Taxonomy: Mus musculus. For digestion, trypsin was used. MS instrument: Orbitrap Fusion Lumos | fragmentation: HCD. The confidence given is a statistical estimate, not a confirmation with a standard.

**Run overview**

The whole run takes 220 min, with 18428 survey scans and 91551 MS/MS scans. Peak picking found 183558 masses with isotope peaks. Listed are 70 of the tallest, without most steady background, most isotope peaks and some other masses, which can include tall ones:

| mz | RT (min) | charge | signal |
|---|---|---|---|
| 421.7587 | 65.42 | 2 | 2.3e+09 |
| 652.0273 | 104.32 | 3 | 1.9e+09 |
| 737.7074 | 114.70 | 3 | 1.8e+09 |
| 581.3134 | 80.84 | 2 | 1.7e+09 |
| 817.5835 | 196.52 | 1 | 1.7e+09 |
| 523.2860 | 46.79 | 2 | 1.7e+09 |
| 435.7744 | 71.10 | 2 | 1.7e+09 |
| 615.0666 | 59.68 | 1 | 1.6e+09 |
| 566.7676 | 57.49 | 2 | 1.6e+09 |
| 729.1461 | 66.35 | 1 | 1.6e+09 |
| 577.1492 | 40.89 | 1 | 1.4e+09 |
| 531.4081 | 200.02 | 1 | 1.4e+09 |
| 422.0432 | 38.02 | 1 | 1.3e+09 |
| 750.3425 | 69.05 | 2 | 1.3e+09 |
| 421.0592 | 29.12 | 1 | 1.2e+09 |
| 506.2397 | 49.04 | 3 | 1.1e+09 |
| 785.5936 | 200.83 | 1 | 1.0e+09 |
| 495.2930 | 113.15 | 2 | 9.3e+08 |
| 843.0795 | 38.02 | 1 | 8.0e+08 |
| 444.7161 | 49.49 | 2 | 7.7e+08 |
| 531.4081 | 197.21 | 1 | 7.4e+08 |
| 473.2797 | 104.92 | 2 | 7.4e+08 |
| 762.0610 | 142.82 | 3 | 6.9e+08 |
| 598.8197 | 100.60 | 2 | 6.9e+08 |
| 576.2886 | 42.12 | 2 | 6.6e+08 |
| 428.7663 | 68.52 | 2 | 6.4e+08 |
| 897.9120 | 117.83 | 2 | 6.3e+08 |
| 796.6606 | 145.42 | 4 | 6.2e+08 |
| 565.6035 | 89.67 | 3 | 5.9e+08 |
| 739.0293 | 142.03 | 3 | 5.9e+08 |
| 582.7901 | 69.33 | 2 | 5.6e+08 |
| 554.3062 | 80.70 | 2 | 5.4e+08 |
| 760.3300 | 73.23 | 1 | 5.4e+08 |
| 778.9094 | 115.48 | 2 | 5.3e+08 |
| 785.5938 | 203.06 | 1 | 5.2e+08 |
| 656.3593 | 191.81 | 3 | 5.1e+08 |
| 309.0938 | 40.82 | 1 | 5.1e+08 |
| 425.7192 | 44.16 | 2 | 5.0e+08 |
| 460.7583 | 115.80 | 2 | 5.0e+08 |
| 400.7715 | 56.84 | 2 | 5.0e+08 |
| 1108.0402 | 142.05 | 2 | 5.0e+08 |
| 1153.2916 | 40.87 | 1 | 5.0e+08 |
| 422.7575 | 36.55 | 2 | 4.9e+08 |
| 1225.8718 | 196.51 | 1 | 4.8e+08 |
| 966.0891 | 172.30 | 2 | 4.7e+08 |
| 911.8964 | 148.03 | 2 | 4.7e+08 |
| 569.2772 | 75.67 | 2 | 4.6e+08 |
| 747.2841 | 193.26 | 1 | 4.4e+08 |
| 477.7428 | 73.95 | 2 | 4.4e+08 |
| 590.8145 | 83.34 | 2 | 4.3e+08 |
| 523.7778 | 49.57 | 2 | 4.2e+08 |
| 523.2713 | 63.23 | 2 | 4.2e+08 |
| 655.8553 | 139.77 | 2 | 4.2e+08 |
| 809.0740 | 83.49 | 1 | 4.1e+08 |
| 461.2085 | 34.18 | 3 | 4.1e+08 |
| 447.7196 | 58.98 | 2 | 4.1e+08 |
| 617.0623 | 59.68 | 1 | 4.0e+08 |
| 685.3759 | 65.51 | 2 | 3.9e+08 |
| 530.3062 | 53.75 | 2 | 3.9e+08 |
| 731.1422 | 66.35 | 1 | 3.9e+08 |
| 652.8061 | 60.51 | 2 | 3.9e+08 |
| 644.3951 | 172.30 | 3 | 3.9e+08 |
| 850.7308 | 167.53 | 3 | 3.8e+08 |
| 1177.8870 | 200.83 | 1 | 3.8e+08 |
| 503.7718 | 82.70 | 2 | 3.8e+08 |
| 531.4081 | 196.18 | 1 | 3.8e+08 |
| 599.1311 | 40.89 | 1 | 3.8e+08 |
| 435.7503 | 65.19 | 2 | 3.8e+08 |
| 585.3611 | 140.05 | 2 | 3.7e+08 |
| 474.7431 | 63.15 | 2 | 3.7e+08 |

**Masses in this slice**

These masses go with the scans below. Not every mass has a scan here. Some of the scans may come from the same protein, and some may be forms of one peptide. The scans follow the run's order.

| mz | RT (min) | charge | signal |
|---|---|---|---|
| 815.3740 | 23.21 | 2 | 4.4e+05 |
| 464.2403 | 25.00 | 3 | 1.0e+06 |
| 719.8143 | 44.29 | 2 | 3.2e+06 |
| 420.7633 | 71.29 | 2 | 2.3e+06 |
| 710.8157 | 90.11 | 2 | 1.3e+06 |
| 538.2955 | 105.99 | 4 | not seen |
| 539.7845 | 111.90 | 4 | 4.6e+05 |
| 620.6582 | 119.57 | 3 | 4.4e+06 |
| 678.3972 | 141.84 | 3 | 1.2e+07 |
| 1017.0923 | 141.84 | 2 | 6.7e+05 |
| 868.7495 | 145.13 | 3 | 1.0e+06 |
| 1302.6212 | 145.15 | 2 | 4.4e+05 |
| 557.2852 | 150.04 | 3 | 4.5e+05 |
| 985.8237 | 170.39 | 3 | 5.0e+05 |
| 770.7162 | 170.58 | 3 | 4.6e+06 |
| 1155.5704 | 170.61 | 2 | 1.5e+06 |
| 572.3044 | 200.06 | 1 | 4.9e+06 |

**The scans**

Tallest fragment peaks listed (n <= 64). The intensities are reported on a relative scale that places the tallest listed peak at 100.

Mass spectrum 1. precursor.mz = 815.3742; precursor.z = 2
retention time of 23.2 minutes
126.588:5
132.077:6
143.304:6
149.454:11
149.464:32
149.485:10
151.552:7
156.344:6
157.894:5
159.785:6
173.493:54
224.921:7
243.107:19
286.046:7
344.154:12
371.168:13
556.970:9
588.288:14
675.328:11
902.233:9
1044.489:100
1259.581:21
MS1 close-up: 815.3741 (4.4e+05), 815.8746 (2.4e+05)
Proposed sequence: NQQSQPSGQSPQGMR
P(correct): 90%
Protein: Histone acetyltransferase p300 (Ep300, B2RWS6)
Marked peaks: 588.288 [y5], 675.328 [y6], 1044.489 [y10], 1259.581 [y12], 243.107 [b2], 371.168 [b3], 344.154 [int. QQS]

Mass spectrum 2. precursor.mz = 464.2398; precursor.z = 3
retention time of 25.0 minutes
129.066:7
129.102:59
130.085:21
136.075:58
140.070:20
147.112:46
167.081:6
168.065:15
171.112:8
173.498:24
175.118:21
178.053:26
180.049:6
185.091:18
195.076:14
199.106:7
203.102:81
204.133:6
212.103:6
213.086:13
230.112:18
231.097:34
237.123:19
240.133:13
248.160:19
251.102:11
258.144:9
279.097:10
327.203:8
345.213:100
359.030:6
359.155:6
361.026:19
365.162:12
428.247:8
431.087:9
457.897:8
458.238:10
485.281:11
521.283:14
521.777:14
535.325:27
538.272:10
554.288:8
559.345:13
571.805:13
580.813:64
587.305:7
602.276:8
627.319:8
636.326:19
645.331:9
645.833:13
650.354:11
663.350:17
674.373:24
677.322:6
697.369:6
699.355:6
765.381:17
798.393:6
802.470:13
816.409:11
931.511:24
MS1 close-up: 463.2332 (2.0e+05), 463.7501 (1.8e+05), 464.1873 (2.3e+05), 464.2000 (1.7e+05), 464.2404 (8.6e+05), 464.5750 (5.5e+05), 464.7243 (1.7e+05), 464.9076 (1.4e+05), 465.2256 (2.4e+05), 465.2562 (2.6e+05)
Proposed sequence: TETQEKN[Deamidated]TLPTK
P(correct): 99%
Protein: Thymosin beta-10 (Tmsb10, Q6ZWY8)
Marked peaks: 147.112 [y1], 248.160 [y2], 345.213 [y3], 559.345 [y5], 674.373 [y6], 802.470 [y7], 931.511 [y8], 580.813 [y10(2+)], 645.331 [y11(2+)], 231.097 [b2], 129.102 [y1-H2O], 130.085 [y1-NH3], 327.203 [y3-H2O], 521.283 [y9-H2O(2+)], 521.777 [y9-NH3(2+)], 571.805 [y10-H2O(2+)], 636.326 [y11-H2O(2+)], 213.086 [b2-H2O], 203.102 [a2], 458.238 [precursor-H2O(3+)], 171.112 [int. PT-CO], 199.106 [int. PT], 212.103 [int. TQ-H2O], 230.112 [int. TQ], 240.133 [int. EK-H2O], 258.144 [int. EK], 359.155 [int. ETQ], 645.833 [y11(2+)+i]

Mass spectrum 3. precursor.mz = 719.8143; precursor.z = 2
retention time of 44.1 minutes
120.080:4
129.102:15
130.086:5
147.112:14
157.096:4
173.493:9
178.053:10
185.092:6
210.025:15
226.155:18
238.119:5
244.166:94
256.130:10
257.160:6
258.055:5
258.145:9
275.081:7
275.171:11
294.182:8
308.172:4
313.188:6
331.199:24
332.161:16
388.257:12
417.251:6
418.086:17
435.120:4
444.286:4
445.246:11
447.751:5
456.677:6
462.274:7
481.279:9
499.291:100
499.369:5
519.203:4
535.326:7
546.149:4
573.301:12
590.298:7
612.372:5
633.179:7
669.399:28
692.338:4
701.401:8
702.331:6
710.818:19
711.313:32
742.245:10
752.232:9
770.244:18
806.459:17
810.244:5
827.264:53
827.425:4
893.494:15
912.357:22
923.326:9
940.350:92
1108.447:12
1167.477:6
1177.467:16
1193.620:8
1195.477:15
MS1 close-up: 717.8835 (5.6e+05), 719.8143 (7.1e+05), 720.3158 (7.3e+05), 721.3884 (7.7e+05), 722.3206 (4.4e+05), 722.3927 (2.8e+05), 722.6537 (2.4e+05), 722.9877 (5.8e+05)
Proposed sequence: unidentified

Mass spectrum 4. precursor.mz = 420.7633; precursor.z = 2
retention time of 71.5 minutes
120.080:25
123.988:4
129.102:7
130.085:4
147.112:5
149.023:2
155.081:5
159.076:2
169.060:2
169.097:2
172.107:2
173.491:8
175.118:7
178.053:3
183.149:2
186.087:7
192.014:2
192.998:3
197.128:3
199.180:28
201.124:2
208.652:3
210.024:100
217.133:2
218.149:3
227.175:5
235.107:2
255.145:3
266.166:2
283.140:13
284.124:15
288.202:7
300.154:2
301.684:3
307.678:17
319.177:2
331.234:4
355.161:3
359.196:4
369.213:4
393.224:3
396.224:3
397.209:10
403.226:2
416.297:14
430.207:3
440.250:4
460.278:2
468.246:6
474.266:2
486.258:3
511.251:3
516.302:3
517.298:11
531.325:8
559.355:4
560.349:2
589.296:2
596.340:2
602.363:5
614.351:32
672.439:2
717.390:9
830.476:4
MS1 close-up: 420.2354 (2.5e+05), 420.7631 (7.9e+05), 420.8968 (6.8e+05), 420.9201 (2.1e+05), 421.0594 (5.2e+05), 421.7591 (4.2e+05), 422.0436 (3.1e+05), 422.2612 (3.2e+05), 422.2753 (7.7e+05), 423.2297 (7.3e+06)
Proposed sequence: not identified

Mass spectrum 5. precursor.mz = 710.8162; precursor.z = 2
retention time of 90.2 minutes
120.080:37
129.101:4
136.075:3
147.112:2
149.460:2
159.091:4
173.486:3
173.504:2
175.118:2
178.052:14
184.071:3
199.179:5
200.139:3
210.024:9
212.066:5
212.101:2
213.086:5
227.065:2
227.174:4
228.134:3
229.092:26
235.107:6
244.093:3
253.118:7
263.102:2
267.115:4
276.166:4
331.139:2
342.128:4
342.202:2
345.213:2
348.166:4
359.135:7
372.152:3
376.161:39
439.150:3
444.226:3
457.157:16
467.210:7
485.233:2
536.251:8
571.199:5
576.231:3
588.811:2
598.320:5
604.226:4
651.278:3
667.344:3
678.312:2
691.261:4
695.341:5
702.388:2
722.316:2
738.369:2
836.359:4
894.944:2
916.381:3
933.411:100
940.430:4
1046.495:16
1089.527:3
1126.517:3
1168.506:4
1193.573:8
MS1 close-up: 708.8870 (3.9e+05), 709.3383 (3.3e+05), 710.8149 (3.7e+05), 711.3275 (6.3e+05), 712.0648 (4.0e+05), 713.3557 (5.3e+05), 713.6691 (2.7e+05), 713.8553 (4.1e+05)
Proposed sequence: LLDQQNPDEDFS
P(correct): 90%
Protein: Adapter molecule crk (Crk, Q64010)
Marked peaks: 253.118 [y2], 227.174 [b2], 342.202 [b3], 598.320 [b5], 1168.506 [b10], 235.107 [y2-H2O], 691.261 [y6-H2O], 695.341 [b6-NH3], 199.179 [a2], 120.080 [imm. F]

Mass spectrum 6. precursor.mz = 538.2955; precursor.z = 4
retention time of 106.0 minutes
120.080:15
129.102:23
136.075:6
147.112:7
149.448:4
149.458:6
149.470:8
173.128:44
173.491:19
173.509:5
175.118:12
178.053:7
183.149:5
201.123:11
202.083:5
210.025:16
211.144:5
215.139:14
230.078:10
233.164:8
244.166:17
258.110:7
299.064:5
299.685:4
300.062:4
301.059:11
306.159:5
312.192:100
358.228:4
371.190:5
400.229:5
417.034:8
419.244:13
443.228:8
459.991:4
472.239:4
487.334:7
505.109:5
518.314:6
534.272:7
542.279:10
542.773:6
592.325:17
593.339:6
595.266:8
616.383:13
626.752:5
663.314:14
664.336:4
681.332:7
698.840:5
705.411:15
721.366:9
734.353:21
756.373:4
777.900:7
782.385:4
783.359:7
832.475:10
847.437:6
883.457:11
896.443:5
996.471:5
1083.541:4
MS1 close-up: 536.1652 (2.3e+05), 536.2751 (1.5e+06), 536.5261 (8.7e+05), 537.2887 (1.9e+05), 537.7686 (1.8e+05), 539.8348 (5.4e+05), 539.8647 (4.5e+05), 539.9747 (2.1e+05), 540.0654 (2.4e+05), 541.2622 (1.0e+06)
Proposed sequence: SIGKPLLGGPFSLTTHNGEPK
P(correct): 90%
Protein: Protein SCO1 homolog, mitochondrial (Sco1, Q5SUC9)
Marked peaks: 147.112 [y1], 244.166 [y2], 681.332 [y6], 782.385 [y7], 1083.541 [y10], 542.279 [y10(2+)], 664.336 [y12(2+)], 443.228 [y12(3+)], 721.366 [y14(2+)], 777.900 [y15(2+)], 201.123 [b2], 129.102 [y1-H2O], 663.314 [y6-H2O], 173.128 [a2], 120.080 [imm. F]

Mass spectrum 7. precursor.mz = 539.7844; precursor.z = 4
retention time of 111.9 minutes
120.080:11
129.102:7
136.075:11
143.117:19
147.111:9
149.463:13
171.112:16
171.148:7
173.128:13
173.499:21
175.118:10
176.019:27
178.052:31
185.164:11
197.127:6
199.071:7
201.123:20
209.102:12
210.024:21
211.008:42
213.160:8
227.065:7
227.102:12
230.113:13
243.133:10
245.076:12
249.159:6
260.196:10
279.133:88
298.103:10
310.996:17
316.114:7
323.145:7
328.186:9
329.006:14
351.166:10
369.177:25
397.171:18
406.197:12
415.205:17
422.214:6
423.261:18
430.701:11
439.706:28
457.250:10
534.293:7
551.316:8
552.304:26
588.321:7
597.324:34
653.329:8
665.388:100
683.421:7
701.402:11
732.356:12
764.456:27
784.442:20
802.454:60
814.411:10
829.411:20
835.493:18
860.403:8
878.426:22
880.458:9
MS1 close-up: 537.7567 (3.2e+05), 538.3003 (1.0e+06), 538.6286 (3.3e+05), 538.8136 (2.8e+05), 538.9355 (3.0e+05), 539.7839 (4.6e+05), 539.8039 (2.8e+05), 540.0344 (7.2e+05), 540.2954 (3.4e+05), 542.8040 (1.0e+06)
Proposed sequence: AHNVPLKLPMPEPGELEER
P(correct): 90%
Protein: Formin-like protein 2 (Fmnl2, A2APV2)
Marked peaks: 175.118 [y1], 732.356 [y6], 829.411 [y7], 415.205 [y7(2+)], 209.102 [b2], 323.145 [b3], 422.214 [b4], 551.316 [b10(2+)], 406.197 [y7-H2O(2+)]
Probably co-isolated: EDAVLEYLK (2+), giving 147.111 [y1], 245.076 [b2], 260.196 [y2], 316.114 [b3], 423.261 [y3], 552.304 [y4], 665.388 [y5], 764.456 [y6], 835.493 [y7]

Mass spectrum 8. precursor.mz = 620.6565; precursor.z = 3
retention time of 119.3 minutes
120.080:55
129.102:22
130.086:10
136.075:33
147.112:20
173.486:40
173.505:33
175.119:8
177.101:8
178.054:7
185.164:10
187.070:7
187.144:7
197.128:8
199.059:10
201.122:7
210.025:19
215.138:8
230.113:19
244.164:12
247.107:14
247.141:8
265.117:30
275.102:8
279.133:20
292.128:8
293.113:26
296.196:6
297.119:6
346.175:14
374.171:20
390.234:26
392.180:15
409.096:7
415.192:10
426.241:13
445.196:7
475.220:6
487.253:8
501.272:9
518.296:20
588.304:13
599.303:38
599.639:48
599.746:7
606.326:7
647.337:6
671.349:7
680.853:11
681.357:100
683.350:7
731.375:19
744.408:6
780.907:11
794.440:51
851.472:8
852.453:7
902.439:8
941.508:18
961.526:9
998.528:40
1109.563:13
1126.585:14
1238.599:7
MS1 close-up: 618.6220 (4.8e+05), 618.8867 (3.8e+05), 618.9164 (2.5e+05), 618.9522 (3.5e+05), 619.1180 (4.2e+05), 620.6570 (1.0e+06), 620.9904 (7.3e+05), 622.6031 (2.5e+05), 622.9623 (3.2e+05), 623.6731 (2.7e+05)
Proposed sequence: EYVLTQQGFIYQGSVK
P(correct): 99%
Protein: Protein-glutamine gamma-glutamyltransferase 2 (Tgm2, P21981)
Marked peaks: 147.112 [y1], 390.234 [y4], 518.296 [y5], 681.357 [y6], 794.440 [y7], 941.508 [y8], 998.528 [y9], 1126.585 [y10], 293.113 [b2], 392.180 [b3], 129.102 [y1-H2O], 130.086 [y1-NH3], 1109.563 [y10-NH3], 275.102 [b2-H2O], 374.171 [b3-H2O], 487.253 [b4-H2O], 588.304 [b5-H2O], 265.117 [a2], 187.144 [int. LT-CO], 197.128 [int. LT-H2O], 215.138 [int. LT], 230.113 [int. TQ], 292.128 [int. YQ], 415.192 [int. TQQG], 120.080 [imm. F], 136.075 [imm. Y]

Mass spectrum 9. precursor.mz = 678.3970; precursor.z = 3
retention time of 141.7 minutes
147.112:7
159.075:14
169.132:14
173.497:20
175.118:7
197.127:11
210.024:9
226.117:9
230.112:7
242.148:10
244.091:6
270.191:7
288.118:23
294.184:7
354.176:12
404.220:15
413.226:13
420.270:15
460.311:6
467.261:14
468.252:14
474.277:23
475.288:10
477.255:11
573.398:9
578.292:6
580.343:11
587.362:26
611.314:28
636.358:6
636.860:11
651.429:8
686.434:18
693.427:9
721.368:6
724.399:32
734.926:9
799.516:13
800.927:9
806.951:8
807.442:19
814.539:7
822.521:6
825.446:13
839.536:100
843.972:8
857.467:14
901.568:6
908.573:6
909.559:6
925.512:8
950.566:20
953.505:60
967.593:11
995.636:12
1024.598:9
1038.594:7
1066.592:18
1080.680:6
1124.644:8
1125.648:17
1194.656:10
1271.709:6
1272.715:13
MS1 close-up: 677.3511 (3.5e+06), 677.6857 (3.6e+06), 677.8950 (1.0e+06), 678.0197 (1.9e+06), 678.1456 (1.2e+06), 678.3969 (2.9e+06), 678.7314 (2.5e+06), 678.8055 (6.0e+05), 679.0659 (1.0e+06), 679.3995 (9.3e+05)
Proposed sequence: LRPEDITQIQPQQLLLK
P(correct): 99%
Protein: Integrin beta-1 (Itgb1, P09055)
Marked peaks: 147.112 [y1], 839.536 [y7], 420.270 [y7(2+)], 967.593 [y8], 1080.680 [y9], 270.191 [b2], 611.314 [b5], 724.399 [b6], 825.446 [b7], 413.226 [b7(2+)], 953.505 [b8], 477.255 [b8(2+)], 1066.592 [b9], 1194.656 [b10], 950.566 [y8-NH3], 175.118 [b3-H2O(2+)], 807.442 [b7-H2O], 404.220 [b7-H2O(2+)], 468.252 [b8-H2O(2+)], 925.512 [a8], 1038.594 [a9], 226.117 [int. QP], 230.112 [int. TQ], 242.148 [int. QI], 354.176 [int. QPQ], 467.261 [int. QIQP], 580.343 [int. PQQLL], 693.427 [int. PQQLLL]
Probably co-isolated: TGEMSGPVFTDSGIHIILR (3+), giving 159.075 [b2], 288.118 [b3], 651.429 [y5], 908.573 [y8], 1124.644 [y10], 1271.709 [y11]

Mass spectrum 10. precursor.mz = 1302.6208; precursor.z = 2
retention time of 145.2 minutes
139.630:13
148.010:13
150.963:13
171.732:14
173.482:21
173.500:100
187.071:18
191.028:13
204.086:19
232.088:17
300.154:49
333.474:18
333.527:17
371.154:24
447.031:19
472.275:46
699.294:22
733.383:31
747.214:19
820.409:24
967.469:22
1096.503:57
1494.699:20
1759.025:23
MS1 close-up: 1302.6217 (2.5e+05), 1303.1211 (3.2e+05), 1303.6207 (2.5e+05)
Proposed sequence: EGLLPASDQEAGGPSDIFSSSSPLDK
P(correct): 90%
Protein: WASH complex subunit 2 (Washc2, Q6PGL7)
Marked peaks: 472.275 [y4], 820.409 [y8], 967.469 [y9], 1096.503 [y22(2+)], 187.071 [b2], 300.154 [b3], 371.154 [int. PASD]

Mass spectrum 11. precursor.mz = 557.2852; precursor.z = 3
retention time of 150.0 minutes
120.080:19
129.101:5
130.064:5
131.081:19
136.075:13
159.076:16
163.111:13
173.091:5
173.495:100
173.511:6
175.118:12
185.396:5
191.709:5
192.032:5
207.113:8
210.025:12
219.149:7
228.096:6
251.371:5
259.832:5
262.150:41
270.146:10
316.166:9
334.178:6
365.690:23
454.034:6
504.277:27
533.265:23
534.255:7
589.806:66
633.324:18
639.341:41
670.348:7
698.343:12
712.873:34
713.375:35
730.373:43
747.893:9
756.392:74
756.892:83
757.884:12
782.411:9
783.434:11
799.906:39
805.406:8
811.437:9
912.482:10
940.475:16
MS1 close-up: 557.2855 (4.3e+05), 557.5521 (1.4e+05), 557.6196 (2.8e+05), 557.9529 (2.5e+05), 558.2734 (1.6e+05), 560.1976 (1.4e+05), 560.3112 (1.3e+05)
Proposed sequence: no confident match

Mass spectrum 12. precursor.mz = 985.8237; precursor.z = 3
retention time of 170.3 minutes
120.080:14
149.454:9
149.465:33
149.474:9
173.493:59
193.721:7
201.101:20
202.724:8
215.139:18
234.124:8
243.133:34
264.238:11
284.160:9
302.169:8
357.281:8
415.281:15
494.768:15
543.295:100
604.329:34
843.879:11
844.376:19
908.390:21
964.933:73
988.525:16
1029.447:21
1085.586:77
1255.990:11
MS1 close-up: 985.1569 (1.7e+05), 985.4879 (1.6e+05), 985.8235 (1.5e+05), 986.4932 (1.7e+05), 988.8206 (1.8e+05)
Proposed sequence: TSLLFEDDAESGSSLFGLPPTSVPSATTK picked at isotope +1
P(correct): 60%
Protein: WASH complex subunit 2 (Washc2, Q6PGL7), if the peptide is right
Marked peaks: 604.329 [y6], 988.525 [y10], 494.768 [y10(2+)], 1085.586 [y11], 543.295 [y11(2+)], 302.169 [b3], 284.160 [b3-H2O], 120.080 [imm. F]

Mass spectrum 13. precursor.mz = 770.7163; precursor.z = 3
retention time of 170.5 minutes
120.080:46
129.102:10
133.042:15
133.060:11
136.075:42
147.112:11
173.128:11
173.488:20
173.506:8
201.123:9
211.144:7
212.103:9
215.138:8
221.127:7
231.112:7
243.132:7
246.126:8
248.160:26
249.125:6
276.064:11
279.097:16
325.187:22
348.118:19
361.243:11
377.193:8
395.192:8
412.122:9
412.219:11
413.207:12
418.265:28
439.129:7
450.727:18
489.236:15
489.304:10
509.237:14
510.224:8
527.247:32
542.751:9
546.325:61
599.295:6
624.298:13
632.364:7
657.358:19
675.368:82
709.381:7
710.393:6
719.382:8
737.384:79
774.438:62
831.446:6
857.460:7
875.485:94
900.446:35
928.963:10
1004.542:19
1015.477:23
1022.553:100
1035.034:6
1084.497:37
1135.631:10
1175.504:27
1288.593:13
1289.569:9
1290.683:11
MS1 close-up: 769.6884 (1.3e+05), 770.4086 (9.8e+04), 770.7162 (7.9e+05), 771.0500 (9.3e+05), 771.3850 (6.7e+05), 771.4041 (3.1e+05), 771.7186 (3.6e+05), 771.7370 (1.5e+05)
Proposed sequence: NPLSDPLYDC[Carbamidomethyl]IFTVEGAGLTK
P(correct): 98%
Protein: Protein-glutamine gamma-glutamyltransferase 2 (Tgm2, P21981)
Marked peaks: 147.112 [y1], 248.160 [y2], 361.243 [y3], 418.265 [y4], 489.304 [y5], 546.325 [y6], 675.368 [y7], 774.438 [y8], 875.485 [y9], 1022.553 [y10], 1135.631 [y11], 212.103 [b2], 325.187 [b3], 412.219 [b4], 527.247 [b5], 624.298 [b6], 737.384 [b7], 900.446 [b8], 1015.477 [b9], 1175.504 [b10], 1288.593 [b11], 129.102 [y1-H2O], 201.123 [y4-NH3(2+)], 657.358 [y7-H2O], 1004.542 [y10-H2O], 395.192 [b4-NH3], 509.237 [b5-H2O], 510.224 [b5-NH3], 719.382 [b7-H2O], 211.144 [int. PL], 215.138 [int. LT], 221.127 [int. FT-CO], 231.112 [int. FT-H2O], 249.125 [int. FT], 276.064 [int. DC[Carbamidomethyl]], 279.097 [int. YD], 439.129 [int. YDC[Carbamidomethyl]], 489.236 [int. DPLY], 120.080 [imm. F], 133.042 [imm. C(cam)], 136.075 [imm. Y]

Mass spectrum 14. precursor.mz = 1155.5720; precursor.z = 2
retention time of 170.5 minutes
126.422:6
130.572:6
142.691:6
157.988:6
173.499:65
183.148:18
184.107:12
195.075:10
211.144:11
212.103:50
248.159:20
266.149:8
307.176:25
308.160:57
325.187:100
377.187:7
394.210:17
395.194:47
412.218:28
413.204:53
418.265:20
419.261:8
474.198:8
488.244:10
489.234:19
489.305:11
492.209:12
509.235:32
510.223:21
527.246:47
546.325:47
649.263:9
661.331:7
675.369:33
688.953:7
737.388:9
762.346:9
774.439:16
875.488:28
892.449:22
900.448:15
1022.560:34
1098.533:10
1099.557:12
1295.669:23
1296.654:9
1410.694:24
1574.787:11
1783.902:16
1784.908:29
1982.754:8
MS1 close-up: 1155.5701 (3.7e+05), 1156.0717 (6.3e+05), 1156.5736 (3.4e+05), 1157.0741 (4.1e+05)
The same neutral mass as scan 13, at another charge and at about the same time. Shared peaks include that scan's y2, y4, y5, y6, y7, y8, y9 and y10.
Proposed sequence: NPLSDPLYDC[Carbamidomethyl]IFTVEGAGLTK
P(correct): 99%
Protein: Protein-glutamine gamma-glutamyltransferase 2 (Tgm2, P21981)
Marked peaks: 248.159 [y2], 418.265 [y4], 489.305 [y5], 546.325 [y6], 675.369 [y7], 774.439 [y8], 875.488 [y9], 1022.560 [y10], 1295.669 [y12], 1410.694 [y13], 1783.902 [y16], 892.449 [y16(2+)], 1098.533 [y20(2+)], 212.103 [b2], 325.187 [b3], 412.218 [b4], 527.246 [b5], 737.388 [b7], 900.448 [b8], 195.075 [b2-NH3], 307.176 [b3-H2O], 308.160 [b3-NH3], 394.210 [b4-H2O], 395.194 [b4-NH3], 509.235 [b5-H2O], 510.223 [b5-NH3], 184.107 [a2], 183.148 [int. PL-CO], 211.144 [int. PL], 413.204 [int. PLSD], 489.234 [int. DPLY], 649.263 [int. PLYDC[Carbamidomethyl]], 762.346 [int. PLYDC[Carbamidomethyl]I], 1784.908 [y16+i]

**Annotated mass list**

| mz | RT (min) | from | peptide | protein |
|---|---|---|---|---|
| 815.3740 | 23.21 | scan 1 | NQQSQPSGQSPQGMR | Ep300 |
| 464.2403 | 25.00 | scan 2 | TETQEKN[Deamidated]TLPTK | Tmsb10 |
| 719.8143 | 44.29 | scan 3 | unknown | - |
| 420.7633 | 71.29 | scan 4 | unknown | - |
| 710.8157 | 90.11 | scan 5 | LLDQQNPDEDFS | Crk |
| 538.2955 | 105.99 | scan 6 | SIGKPLLGGPFSLTTHNGEPK | Sco1 |
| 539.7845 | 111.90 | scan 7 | AHNVPLKLPMPEPGELEER | Fmnl2 |
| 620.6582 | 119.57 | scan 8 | EYVLTQQGFIYQGSVK | Tgm2 |
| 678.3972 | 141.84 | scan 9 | LRPEDITQIQPQQLLLK | Itgb1 |
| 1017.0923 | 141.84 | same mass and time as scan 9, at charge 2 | LRPEDITQIQPQQLLLK | Itgb1 |
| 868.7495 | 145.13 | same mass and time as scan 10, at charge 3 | EGLLPASDQEAGGPSDIFSSSSPLDK | Washc2 |
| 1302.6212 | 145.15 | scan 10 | EGLLPASDQEAGGPSDIFSSSSPLDK | Washc2 |
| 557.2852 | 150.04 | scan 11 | unknown | - |
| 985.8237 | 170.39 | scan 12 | TSLLFEDDAESGSSLFGLPPTSVPSATTK picked at isotope +1 (uncertain) | Washc2, if the peptide is right |
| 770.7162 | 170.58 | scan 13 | NPLSDPLYDC[Carbamidomethyl]IFTVEGAGLTK | Tgm2 |
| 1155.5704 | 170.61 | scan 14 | NPLSDPLYDC[Carbamidomethyl]IFTVEGAGLTK | Tgm2 |
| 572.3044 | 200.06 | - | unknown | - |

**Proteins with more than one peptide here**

- Scans 8, 13 and 14: 2 peptides of Protein-glutamine gamma-glutamyltransferase 2 (Tgm2, P21981). These scans cover residues 158-173 and 610-630 of its 686 residues.